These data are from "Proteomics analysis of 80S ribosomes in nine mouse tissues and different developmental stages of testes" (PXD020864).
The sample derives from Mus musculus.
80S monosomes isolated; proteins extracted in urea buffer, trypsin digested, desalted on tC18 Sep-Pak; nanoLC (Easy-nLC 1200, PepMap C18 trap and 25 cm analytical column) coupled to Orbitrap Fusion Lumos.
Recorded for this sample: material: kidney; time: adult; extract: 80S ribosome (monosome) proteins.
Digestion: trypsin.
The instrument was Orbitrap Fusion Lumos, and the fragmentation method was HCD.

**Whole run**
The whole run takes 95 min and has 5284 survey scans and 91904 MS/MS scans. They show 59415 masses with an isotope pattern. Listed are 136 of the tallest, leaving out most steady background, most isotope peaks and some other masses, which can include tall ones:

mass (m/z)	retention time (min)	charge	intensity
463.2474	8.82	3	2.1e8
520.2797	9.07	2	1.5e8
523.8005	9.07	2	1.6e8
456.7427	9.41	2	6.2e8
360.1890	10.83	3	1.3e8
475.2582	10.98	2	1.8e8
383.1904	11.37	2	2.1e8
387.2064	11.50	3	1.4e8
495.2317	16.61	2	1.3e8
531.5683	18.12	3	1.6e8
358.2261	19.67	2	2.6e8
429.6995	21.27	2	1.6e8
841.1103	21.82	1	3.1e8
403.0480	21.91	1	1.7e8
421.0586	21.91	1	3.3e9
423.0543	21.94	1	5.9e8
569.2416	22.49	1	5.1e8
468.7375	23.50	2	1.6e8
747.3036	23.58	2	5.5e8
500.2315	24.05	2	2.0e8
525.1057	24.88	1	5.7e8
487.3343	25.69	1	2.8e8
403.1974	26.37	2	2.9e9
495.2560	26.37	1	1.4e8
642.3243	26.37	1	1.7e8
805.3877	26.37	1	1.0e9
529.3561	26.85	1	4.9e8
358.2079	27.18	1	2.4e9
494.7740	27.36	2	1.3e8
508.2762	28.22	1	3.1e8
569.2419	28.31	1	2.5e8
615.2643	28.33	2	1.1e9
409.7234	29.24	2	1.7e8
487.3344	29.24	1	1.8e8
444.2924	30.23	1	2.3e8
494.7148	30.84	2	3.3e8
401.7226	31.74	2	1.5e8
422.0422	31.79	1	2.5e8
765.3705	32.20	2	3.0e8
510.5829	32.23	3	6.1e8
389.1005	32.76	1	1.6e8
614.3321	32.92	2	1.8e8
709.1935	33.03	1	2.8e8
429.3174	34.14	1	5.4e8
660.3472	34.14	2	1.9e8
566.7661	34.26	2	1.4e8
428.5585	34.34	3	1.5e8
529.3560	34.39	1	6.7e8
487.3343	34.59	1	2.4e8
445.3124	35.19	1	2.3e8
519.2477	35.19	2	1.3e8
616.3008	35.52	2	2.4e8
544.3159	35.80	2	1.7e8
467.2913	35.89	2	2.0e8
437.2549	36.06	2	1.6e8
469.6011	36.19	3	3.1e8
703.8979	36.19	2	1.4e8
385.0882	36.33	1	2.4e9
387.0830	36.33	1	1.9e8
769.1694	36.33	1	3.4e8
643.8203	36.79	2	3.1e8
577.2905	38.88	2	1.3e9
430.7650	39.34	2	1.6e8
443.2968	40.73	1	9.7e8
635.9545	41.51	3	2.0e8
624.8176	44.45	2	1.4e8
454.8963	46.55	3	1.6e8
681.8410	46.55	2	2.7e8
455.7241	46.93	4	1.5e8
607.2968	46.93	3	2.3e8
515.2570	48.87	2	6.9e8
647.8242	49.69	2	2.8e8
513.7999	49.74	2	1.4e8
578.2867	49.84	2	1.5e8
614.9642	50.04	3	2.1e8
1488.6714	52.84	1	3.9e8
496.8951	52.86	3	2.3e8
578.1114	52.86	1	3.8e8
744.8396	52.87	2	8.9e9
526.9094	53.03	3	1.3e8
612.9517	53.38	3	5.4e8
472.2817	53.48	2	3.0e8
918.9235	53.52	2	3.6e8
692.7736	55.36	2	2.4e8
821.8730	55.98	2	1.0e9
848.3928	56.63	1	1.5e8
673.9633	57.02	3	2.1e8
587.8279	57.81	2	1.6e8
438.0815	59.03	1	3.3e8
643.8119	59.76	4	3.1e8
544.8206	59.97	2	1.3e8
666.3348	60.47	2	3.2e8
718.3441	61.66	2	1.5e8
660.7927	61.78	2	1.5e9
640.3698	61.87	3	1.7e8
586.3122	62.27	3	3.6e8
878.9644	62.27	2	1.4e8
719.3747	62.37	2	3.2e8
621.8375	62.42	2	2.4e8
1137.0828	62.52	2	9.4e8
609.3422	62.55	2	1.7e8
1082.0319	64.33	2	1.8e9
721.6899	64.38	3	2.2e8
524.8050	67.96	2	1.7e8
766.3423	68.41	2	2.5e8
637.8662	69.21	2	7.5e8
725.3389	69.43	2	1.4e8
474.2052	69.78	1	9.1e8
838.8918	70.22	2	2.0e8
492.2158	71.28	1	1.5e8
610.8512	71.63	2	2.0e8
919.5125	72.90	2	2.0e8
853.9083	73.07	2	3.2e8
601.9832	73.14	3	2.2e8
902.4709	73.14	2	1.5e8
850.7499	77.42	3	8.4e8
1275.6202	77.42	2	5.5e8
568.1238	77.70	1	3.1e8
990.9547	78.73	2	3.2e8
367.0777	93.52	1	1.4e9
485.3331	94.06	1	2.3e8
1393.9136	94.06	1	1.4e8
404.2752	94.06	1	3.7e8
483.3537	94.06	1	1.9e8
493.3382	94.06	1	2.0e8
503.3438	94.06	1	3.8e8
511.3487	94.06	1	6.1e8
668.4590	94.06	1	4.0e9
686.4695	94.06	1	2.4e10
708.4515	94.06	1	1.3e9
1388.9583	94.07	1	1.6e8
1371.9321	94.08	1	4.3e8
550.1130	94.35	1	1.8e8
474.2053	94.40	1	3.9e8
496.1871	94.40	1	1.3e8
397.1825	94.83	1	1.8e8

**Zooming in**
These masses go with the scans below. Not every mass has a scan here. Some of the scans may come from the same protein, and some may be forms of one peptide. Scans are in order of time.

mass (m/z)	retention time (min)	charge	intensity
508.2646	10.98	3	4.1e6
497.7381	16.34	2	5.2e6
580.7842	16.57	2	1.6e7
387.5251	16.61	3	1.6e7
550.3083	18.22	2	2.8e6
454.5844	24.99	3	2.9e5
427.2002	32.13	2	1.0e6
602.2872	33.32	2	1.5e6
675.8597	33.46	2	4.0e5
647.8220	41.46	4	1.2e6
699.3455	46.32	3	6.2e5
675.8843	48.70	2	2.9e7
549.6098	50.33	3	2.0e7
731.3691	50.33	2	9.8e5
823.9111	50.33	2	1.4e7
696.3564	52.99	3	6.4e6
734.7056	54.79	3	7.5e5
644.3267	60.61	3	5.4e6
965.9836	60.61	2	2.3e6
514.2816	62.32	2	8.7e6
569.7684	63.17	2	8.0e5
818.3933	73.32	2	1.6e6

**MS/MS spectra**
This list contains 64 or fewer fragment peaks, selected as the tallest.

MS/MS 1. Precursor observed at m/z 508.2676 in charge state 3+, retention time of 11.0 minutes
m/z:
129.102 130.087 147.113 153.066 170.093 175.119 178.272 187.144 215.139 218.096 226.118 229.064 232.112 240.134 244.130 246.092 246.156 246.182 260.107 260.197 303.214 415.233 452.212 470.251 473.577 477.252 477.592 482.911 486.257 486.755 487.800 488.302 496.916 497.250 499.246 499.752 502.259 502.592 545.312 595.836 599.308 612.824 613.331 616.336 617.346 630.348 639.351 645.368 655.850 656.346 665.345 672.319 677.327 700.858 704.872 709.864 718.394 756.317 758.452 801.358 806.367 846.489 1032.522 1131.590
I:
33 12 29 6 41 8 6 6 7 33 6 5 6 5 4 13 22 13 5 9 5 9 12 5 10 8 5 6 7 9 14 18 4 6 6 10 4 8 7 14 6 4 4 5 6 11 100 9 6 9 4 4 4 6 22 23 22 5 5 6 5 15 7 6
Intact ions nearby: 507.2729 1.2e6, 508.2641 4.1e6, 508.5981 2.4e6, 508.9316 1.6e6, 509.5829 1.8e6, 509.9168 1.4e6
Assignments:
mz,ion
639.35,y11++
129.10,y1-H2O+
218.10,a2+
147.11,y1+
718.39,y6+
704.87,y12++
488.30,y4+
846.49,y7+
487.80,y8++
595.84,y10++
246.09,b2+
246.18,y2+
130.09,y1-NH3+
630.35,y11-H2O++
415.23,y7-NH3++
502.59,p-NH3+++
545.31,y9++
617.35,y5+
229.06,b2-NH3+
470.25,y12+++
244.13,internal DK
502.26,p-H2O+++
Possible sequences:
- NMSTDKKTEEIVK, 90%

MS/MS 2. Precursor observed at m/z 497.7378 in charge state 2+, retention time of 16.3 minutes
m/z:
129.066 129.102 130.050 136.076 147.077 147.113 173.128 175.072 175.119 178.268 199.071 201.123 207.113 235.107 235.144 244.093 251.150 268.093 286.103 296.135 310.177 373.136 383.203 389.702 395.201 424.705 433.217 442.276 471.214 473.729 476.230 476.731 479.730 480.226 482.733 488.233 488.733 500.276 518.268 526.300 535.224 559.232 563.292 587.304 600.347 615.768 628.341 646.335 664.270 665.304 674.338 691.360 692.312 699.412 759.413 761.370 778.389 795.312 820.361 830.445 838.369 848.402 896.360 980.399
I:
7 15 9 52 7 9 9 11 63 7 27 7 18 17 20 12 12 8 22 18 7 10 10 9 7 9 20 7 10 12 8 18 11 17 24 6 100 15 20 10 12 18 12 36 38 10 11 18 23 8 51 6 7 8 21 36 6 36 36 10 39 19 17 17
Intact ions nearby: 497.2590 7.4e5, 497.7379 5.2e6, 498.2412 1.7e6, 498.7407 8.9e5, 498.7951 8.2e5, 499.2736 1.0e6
Assignments:
mz,ion
488.73,p-H2O++
175.12,y1+
674.34,y5-NH3+
820.36,b7+
761.37,y6-NH3+
587.30,y4-NH3+
199.07,b2-H2O+
286.10,b3-H2O+
433.22,y7++
848.40,y7-NH3+
500.28,y3-NH3+
175.07,internal SS
373.14,b4-H2O+
389.70,y6++
130.05,b1+
424.71,y7-NH3++
147.08,internal SS-CO
778.39,y6+
691.36,y5+
Possible sequences:
- [Acetyl]-SSSSSWRR, 99%

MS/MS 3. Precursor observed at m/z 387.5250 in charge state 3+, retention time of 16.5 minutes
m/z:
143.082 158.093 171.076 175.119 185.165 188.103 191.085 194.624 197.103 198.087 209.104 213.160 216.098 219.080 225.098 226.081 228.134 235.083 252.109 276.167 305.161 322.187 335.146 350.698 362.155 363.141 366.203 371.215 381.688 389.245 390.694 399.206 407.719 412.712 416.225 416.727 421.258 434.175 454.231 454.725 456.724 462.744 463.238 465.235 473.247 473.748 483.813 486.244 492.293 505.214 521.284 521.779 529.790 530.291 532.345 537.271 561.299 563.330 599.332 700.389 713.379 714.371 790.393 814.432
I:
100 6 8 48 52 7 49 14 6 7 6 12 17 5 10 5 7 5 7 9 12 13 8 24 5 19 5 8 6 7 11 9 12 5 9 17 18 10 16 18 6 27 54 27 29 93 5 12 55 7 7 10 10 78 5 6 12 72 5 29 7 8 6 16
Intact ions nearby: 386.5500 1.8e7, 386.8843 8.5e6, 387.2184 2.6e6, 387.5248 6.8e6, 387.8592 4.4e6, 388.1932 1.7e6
Assignments:
mz,ion
563.33,y5+
492.29,y4+
463.24,y8-NH3++
191.09,a2+
175.12,y1+
700.39,y6+
350.70,y6++
421.26,y3+
814.43,y7+
322.19,y2+
407.72,y7++
305.16,y2-NH3+
399.21,y7-NH3++
335.15,b6++
537.27,y9++
158.09,y1-NH3+
219.08,b2+
Possible sequences:
- SMQNHAAVFR, 99%

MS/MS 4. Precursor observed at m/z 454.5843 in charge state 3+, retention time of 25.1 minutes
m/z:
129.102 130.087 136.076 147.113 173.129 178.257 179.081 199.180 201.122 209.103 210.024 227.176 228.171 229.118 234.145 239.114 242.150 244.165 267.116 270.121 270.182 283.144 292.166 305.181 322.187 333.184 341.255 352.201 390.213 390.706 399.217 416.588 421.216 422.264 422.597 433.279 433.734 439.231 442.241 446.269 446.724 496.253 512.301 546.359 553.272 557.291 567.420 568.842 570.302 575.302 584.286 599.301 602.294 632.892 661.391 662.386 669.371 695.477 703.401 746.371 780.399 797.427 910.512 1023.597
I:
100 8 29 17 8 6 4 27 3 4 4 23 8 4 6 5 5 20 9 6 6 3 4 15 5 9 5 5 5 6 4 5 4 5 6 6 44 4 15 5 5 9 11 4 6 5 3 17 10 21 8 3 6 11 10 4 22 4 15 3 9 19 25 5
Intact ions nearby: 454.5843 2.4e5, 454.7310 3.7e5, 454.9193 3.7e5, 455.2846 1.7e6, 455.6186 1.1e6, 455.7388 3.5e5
Assignments:
mz,ion
129.10,y1-H2O+
136.08,imm. Y
147.11,y1+
305.18,y3+
661.39,y6+
584.29,b5-H2O+
130.09,y1-NH3+
602.29,b5+
433.28,y4+
239.11,b2+
322.19,y6-H2O++
352.20,b3+
439.23,b4+
421.22,b4-H2O+
546.36,y5+
Possible sequences:
- HTLSYVDIKTGK, 99%

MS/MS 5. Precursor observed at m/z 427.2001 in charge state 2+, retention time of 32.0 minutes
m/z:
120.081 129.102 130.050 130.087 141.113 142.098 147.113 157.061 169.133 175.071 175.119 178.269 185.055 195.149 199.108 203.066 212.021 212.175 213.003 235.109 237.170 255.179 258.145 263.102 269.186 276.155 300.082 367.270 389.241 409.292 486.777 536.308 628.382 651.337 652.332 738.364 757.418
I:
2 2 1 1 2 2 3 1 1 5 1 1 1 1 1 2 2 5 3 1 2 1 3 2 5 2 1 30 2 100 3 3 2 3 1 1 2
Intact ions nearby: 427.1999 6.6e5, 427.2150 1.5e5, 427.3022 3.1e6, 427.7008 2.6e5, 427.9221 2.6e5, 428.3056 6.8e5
Assignments:
mz,ion
175.07,a2+
651.34,y5+
536.31,y4+
147.11,y1+
258.15,y2-H2O+
276.16,y2+
389.24,y3+
129.10,y1-H2O+
203.07,b2+
120.08,imm. F
130.09,y1-NH3+
185.06,b2-H2O+
300.08,b3-H2O+
738.36,y6+
Possible sequences:
- DSDFLEK, 90%

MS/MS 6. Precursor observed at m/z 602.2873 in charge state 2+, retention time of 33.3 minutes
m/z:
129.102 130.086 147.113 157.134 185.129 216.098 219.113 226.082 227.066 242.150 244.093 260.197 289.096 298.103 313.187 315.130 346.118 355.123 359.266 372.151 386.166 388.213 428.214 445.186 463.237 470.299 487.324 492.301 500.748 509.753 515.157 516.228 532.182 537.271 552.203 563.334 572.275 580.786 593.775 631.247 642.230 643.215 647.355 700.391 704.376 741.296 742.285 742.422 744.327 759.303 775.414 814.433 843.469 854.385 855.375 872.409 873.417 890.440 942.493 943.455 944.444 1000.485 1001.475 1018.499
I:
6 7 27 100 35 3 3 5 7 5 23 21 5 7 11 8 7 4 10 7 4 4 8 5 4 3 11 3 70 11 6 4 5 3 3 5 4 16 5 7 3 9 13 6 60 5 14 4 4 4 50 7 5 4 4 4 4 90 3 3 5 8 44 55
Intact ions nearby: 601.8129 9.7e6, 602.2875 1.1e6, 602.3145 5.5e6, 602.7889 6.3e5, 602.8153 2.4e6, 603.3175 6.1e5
Assignments:
mz,ion
814.43,y7+
700.39,y6+
593.78,p-NH3++
563.33,y5+
463.24,y8-NH3++
537.27,y9++
942.49,y8+
Possible sequences:
- [Carbamyl]-SMQNHAAVFR, 40%
- DQM[Oxidation]YYNLLK, 25%
More than one sequence is compatible with the scan.

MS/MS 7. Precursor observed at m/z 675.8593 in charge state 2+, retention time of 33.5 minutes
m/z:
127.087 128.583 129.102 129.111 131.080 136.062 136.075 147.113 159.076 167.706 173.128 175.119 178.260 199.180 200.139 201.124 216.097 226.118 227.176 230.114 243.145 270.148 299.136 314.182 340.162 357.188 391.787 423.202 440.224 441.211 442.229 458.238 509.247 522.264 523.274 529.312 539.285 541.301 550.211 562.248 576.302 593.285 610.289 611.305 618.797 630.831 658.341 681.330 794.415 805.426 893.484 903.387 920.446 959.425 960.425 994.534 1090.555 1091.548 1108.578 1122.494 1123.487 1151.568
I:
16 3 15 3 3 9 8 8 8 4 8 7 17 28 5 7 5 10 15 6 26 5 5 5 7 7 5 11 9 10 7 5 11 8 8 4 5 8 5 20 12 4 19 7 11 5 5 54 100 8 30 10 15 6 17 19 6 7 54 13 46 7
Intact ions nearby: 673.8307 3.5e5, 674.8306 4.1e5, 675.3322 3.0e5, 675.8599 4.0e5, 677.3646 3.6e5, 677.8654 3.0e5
Assignments:
mz,ion
794.42,y8+
1108.58,y11+
681.33,y7+
893.48,y9+
243.15,b2+
994.53,y10+
610.29,y6+
509.25,y5+
226.12,b2-NH3+
441.21,b4-NH3+
440.22,b4-H2O+
173.13,internal TV-CO
136.08,imm. Y
159.08,internal TG
357.19,b3+
340.16,b3-NH3+
175.12,y1+
1091.55,y11-NH3+
201.12,internal TV
230.11,internal ATG
1090.56,y11-H2O+
216.10,internal NT
458.24,b4+
131.08,internal TG-CO
Possible sequences:
- [Carbamyl]-AKNTVIATGGYGR, 50%
- AK[Carbamyl]NTVIATGGYGR, 40%
Too few site-determining ions to place the modification firmly.

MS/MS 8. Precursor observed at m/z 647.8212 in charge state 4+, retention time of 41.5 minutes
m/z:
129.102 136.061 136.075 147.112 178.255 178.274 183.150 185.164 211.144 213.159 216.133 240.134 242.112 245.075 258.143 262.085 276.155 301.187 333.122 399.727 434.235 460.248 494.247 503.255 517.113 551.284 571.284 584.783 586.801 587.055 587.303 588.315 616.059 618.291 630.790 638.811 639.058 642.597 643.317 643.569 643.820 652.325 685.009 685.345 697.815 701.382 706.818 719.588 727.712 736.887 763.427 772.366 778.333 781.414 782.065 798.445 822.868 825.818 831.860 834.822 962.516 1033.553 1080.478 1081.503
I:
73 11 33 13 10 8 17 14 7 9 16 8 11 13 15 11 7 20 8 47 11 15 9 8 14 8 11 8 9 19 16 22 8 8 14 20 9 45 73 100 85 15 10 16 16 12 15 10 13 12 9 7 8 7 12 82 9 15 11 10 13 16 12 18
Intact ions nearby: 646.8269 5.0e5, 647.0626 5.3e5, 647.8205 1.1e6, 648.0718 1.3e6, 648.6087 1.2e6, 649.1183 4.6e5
Assignments:
mz,ion
643.57,p-NH3++++
643.82,p-NH3++++ 13C
798.45,y7+
643.32,p-H2O++++
129.10,y1-H2O+
399.73,y7++
136.08,imm. Y
588.32,y5+
587.06,y19++++ 13C
183.15,internal PI-CO
697.82,b11-H2O++
587.30,y19++++ 13C2
216.13,internal SK
685.35,y17+++ 13C
460.25,y4+
706.82,b11++
258.14,y2-NH3+
245.08,b2+
727.71,y18+++
147.11,y1+
782.07,y19+++
701.38,y6+
831.86,b13++
571.28,y5-NH3+
685.01,y17+++
494.25,b8-H2O++
586.80,y19++++
822.87,b13-H2O++
503.26,b8++
781.41,y7-NH3+
211.14,internal PI
Possible sequences:
- EDYKVRVDEYDYSKPIQGQQK, 99%

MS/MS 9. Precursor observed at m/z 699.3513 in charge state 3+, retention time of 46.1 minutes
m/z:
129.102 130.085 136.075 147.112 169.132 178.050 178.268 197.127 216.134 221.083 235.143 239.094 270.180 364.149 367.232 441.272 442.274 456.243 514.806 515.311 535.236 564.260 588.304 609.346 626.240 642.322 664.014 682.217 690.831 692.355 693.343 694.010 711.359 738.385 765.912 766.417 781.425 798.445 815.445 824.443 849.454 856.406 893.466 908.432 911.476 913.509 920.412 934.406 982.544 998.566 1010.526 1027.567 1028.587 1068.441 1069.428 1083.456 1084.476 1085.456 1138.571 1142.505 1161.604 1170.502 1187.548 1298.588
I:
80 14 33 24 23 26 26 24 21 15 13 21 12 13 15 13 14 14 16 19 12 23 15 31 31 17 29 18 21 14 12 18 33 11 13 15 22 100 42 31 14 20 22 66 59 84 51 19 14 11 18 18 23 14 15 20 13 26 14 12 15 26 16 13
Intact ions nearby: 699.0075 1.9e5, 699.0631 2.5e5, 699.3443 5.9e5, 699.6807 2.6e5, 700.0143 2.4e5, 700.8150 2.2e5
Assignments: -
Possible sequences: none found

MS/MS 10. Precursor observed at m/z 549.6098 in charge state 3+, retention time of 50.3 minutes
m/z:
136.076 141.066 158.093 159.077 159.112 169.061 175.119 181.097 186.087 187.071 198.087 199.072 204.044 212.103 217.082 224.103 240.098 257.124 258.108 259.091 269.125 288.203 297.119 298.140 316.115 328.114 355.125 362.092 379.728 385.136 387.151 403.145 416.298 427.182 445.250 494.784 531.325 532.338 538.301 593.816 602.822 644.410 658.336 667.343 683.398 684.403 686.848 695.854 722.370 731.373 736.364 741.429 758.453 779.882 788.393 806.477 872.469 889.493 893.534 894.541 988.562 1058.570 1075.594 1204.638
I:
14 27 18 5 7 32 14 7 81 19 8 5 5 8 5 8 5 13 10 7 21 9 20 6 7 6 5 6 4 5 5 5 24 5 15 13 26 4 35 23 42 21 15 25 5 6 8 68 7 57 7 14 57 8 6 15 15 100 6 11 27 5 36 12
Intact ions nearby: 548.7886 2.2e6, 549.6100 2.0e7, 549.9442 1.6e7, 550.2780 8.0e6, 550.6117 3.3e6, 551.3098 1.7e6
Assignments:
mz,ion
889.49,y7+
186.09,b2+
695.85,y12++
731.37,y13++
758.45,y6+
602.82,y10++
1075.59,y9+
538.30,y9++
169.06,b2-NH3+
988.56,y8+
531.33,y4+
667.34,y11++
416.30,y3+
593.82,y10-H2O++
644.41,y5+
297.12,b4-NH3+
187.07,internal GE
158.09,a2+
445.25,y7++
872.47,y7-NH3+
658.34,y11-H2O++
175.12,y1+
741.43,y6-NH3+
257.12,b3+
494.78,y8++
1204.64,y10+
258.11,internal AGE
288.20,y2+
779.88,y14-NH3++
686.85,y12-H2O++
316.12,internal GEE
259.09,internal EE
722.37,y13-H2O++
788.39,y14++
159.08,internal GE-CO
199.07,internal ES-H2O
387.15,internal AGEE
217.08,internal ES
240.10,b3-NH3+
1058.57,y9-NH3+
403.15,internal GEES
379.73,y6++
Possible sequences:
- ANAGEESVMNLDKLR, 99%

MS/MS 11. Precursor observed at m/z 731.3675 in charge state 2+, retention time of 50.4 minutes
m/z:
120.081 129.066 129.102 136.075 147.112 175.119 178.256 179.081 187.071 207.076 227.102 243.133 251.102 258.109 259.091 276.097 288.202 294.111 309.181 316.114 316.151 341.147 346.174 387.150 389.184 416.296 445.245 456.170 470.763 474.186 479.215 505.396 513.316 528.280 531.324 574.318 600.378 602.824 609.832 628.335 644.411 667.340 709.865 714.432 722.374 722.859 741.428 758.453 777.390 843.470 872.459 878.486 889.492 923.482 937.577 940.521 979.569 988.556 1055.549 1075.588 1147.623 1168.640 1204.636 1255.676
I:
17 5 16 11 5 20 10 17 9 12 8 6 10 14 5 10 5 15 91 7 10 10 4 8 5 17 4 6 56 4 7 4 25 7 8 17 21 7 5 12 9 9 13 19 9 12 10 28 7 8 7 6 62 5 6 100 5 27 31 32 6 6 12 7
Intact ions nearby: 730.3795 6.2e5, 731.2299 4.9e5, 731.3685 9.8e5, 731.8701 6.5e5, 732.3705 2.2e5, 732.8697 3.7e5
Compared with scan 10, the neutral mass is about 185.09 Da lighter. The two peak together, so the shorter may have broken off the longer in the ion source. Shared peaks include that scan's y6+, y7+, y7++, y8+, y9+, y10+, y10++ and y11++.
Assignments:
mz,ion
889.49,y7+
1075.59,y9+
758.45,y6+
988.56,y8+
513.32,y4-H2O+
175.12,y1+
416.30,y3+
258.11,b3+
1204.64,y10+
722.86,p-NH3++
316.15,internal ESV
741.43,y6-NH3+
722.37,p-H2O++
667.34,y11++
644.41,y5+
531.32,y4+
387.15,b4+
316.11,internal GEE
602.82,y10++
872.46,y7-NH3+
456.17,b5-H2O+
288.20,y2+
129.07,b2+
474.19,b5+
445.25,y7++
Possible sequences:
- AGEESVMNLDKLR, 99%

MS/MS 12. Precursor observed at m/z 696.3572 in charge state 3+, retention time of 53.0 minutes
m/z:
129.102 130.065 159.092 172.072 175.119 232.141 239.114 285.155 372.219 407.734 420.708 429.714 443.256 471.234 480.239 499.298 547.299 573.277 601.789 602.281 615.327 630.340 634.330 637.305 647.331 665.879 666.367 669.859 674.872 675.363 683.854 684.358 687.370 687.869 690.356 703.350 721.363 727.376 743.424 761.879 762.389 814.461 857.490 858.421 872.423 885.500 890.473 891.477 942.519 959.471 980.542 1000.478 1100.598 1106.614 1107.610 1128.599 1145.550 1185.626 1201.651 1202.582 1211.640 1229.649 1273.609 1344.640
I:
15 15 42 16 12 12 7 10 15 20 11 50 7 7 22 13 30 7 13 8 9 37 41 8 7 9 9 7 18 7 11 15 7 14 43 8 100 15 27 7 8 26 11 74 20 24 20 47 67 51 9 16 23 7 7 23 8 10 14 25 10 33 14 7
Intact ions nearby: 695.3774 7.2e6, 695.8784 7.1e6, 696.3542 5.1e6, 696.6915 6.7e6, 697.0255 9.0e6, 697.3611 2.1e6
Assignments:
mz,ion
721.36,y7+
858.42,y8+
942.52,b10+
959.47,y9+
429.71,y8++
690.36,p-H2O+++
159.09,imm. W
634.33,y6+
630.34,b6+
1229.65,b12+
547.30,y5+
743.42,b7+
814.46,b8+
1202.58,y11+
885.50,b9+
1128.60,b11+
1100.60,a11+
480.24,y9++
407.73,b8++
372.22,b7++
684.36,b13++ 13C
727.38,b14++
1201.65,a12+
1273.61,y12+
601.79,y11++
499.30,b5+
175.12,y1+
420.71,y8-H2O++
683.85,b13++
1211.64,b12-H2O+
615.33,b12++
1145.55,y10+
637.31,y12++
703.35,y7-H2O+
761.88,b15-H2O++
239.11,internal TH
443.26,b9++
1344.64,y13+
573.28,y10++
471.23,y9-H2O++
Possible sequences:
- RAATVMLAAGWTHSSPAGFR, 99%

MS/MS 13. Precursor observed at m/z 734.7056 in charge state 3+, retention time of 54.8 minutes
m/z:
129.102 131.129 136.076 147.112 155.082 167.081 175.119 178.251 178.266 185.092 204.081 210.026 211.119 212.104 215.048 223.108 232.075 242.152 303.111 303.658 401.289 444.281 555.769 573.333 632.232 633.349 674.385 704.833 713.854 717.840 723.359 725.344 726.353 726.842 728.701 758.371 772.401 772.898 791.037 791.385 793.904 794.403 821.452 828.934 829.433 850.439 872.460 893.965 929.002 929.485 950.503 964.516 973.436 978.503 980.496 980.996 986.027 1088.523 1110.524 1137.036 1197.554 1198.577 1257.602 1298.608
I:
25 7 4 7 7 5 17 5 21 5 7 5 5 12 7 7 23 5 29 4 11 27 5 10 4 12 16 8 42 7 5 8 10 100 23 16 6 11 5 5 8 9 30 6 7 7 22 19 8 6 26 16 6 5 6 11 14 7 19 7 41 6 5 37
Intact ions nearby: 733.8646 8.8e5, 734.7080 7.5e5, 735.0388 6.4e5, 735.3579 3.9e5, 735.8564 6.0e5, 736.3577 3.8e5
Assignments:
mz,ion
1298.61,b12-H2O+
303.11,b3+
444.28,y4+
950.50,y17++
129.10,y1-H2O+
728.70,p-H2O+++
232.08,b2+
893.97,y16++
758.37,y13++
986.03,y18++
794.40,y14++ 13C
793.90,y14++
204.08,a2+
147.11,y1+
850.44,y15++
Possible sequences:
- AC[Carbamidomethyl]ALSIAESC[Carbamidomethyl]RPGDK[Carbamyl]VPSIK, 35%

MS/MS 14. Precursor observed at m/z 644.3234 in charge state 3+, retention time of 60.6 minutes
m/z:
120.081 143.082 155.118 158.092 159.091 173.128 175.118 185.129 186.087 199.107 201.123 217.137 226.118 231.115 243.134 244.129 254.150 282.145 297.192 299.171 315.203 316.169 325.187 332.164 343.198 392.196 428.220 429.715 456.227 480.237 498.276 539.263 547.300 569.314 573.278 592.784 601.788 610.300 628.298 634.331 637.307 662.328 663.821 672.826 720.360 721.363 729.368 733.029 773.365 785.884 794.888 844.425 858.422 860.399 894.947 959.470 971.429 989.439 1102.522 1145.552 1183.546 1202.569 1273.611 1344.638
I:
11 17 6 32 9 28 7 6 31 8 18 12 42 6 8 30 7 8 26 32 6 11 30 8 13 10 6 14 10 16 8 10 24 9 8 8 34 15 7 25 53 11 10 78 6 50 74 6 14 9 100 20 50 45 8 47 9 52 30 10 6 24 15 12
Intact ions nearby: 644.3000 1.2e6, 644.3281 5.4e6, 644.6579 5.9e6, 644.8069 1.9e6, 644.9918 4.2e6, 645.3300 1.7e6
Against scan 12, the neutral mass is about 156.10 Da lighter. Shared peaks include scan 12's y9++, y10+, y10++, y11+, y11++, y12+, y12++ and y13+. Moved by the same mass: that scan's b5+ to 343.20 (b4+ here).
Assignments:
mz,ion
794.89,y15++
672.83,y13++
729.37,y14++
637.31,y12++
858.42,y8+
721.36,y7+
959.47,y9+
226.12,b3-H2O+
601.79,y11++
158.09,y1-NH3+
325.19,b4-H2O+
244.13,b3+
173.13,internal TV-CO
634.33,y6+
1202.57,y11+
547.30,y5+
844.43,y16++
201.12,internal TV
143.08,b2+
480.24,y9++
1273.61,y12+
429.72,y8++
343.20,b4+
1344.64,y13+
316.17,internal MLA
120.08,imm. F
1145.55,y10+
663.82,y13-H2O++
456.23,b5-H2O+
569.31,b6-H2O+
785.88,y15-H2O++
159.09,imm. W
894.95,y17++
332.16,internal TVM
592.78,y11-H2O++
573.28,y10++
175.12,y1+
628.30,y12-H2O++
720.36,y14-H2O++
315.20,a4+
231.12,internal VM
185.13,internal LA
Possible sequences:
- AATVMLAAGWTHSSPAGFR, 99%

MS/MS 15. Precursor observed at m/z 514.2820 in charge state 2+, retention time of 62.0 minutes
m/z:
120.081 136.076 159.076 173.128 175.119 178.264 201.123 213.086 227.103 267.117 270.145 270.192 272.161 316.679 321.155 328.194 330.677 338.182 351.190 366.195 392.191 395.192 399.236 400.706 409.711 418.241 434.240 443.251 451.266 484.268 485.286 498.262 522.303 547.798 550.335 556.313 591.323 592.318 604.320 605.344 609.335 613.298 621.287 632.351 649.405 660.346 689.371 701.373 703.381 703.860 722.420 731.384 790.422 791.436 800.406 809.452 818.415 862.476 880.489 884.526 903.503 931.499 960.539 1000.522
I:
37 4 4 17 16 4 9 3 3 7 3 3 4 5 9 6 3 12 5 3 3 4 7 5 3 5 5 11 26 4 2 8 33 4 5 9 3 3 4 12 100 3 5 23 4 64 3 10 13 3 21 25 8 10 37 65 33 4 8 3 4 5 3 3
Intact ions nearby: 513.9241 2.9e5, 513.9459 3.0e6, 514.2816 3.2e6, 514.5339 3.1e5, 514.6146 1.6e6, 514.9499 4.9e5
Assignments:
mz,ion
609.34,y5+
809.45,y7+
120.08,imm. F
522.30,y4+
451.27,y3+
722.42,y6+
173.13,internal SL-CO
175.12,y1+
338.18,y2+
791.44,y7-H2O+
201.12,internal SL
321.16,y2-NH3+
880.49,y8+
434.24,y3-NH3+
159.08,internal AS
862.48,y8-H2O+
136.08,imm. Y
272.16,internal ASL
591.32,y5-H2O+
Possible sequences:
- FASLSALYR, 99%

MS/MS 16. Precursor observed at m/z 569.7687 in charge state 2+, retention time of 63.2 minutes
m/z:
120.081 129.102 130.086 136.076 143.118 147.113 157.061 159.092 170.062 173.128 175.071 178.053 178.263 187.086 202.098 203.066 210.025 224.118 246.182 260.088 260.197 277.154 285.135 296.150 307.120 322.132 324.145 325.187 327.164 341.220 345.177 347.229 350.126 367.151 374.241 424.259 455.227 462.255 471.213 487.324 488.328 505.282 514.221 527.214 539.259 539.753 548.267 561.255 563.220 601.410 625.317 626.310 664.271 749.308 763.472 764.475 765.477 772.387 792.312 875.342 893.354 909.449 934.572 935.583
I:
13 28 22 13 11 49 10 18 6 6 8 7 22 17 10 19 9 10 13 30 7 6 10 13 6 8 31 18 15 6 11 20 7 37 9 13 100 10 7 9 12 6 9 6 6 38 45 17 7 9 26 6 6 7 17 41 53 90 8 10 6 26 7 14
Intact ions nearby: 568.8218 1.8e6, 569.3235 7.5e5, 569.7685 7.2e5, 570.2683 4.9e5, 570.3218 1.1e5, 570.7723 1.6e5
Assignments:
mz,ion
455.23,y7++
772.39,y6+
147.11,y1+
367.15,b2+
129.10,y1-H2O+
909.45,y7+
625.32,y5+
130.09,y1-NH3+
347.23,y3+
159.09,imm. W
561.26,p-NH3++
136.08,imm. Y
120.08,imm. F
246.18,y2+
202.10,a1+
285.14,internal HF
462.26,y4+
875.34,b6-H2O+
514.22,b3+
792.31,b5+
893.35,b6+
527.21,internal FYDT
Possible sequences:
- [Carbamyl]-WHFYDTVK, 85%

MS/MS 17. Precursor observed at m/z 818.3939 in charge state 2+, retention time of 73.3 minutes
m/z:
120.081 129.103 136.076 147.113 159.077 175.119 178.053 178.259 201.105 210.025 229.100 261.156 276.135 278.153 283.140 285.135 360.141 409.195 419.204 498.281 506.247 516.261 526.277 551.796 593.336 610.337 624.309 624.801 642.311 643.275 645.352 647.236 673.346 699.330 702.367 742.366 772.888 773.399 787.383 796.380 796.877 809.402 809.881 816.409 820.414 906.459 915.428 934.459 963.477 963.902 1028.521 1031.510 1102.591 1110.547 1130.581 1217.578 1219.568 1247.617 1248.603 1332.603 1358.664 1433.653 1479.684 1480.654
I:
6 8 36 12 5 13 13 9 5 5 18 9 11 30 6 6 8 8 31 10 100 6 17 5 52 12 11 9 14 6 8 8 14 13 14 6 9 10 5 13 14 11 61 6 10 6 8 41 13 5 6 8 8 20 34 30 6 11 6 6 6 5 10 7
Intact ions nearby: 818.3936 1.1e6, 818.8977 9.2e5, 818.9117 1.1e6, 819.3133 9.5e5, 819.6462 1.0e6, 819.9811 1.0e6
Assignments:
mz,ion
506.25,b8-NH3++
809.88,p-NH3++
419.20,b3+
1217.58,y9+
175.12,y1+
1479.68,y11+
915.43,b7+
1028.52,b8+
120.08,imm. F
1332.60,y10+
Possible sequences:
- RFDTTFFLC[Carbamidomethyl]C[Carbamidomethyl]LR, 99%

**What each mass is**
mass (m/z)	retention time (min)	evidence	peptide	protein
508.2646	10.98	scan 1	NMSTDKKTEEIVK	Nudt19
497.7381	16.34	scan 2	[Acetyl]-SSSSSWRR	Nudt19
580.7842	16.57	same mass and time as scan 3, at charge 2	SMQNHAAVFR	Sdha
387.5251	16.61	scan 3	SMQNHAAVFR	Sdha
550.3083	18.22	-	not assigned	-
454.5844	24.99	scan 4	HTLSYVDIKTGK	Sdha
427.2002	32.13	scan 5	DSDFLEK	Nudt19
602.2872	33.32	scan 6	[Carbamyl]-SMQNHAAVFR (only a guess)	Sdha, if the peptide is right
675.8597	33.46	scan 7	[Carbamyl]-AKNTVIATGGYGR (site uncertain)	Sdha
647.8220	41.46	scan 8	EDYKVRVDEYDYSKPIQGQQK	Sdha
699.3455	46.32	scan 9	not assigned	-
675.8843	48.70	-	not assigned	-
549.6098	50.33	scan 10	ANAGEESVMNLDKLR	Sdha
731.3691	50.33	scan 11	AGEESVMNLDKLR	Sdha
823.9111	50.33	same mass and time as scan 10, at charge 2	ANAGEESVMNLDKLR	Sdha
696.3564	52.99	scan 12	RAATVMLAAGWTHSSPAGFR	Nudt19
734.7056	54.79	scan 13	AC[Carbamidomethyl]ALSIAESC[Carbamidomethyl]RPGDK[Carbamyl]VPSIK (only a guess)	Sdha, if the peptide is right
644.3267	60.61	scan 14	AATVMLAAGWTHSSPAGFR	Nudt19
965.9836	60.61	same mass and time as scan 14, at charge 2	AATVMLAAGWTHSSPAGFR	Nudt19
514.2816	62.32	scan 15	FASLSALYR	Nudt19
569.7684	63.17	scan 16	[Carbamyl]-WHFYDTVK	Sdha
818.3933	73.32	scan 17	RFDTTFFLC[Carbamidomethyl]C[Carbamidomethyl]LR	Nudt19

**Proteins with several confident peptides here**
- Scans 1, 2, 5, 12, 14, 15 and 17: 7 peptides of Acyl-coenzyme A diphosphatase NUDT19 (Nudt19, P11930). These scans cover residues 2-28, 190-201, 249-257 and 294-313 of its 357 residues.
- Scans 3, 4, 7, 8, 10, 11 and 16: 7 peptides of Succinate dehydrogenase [ubiquinone] flavoprotein subunit, mitochondrial (Sdha, Q8K2B3). These scans cover residues 121-128, 249-261, 486-500, 518-527, 595-615 and 625-636 of its 664 residues. Scans 6 and 13 may belong here too.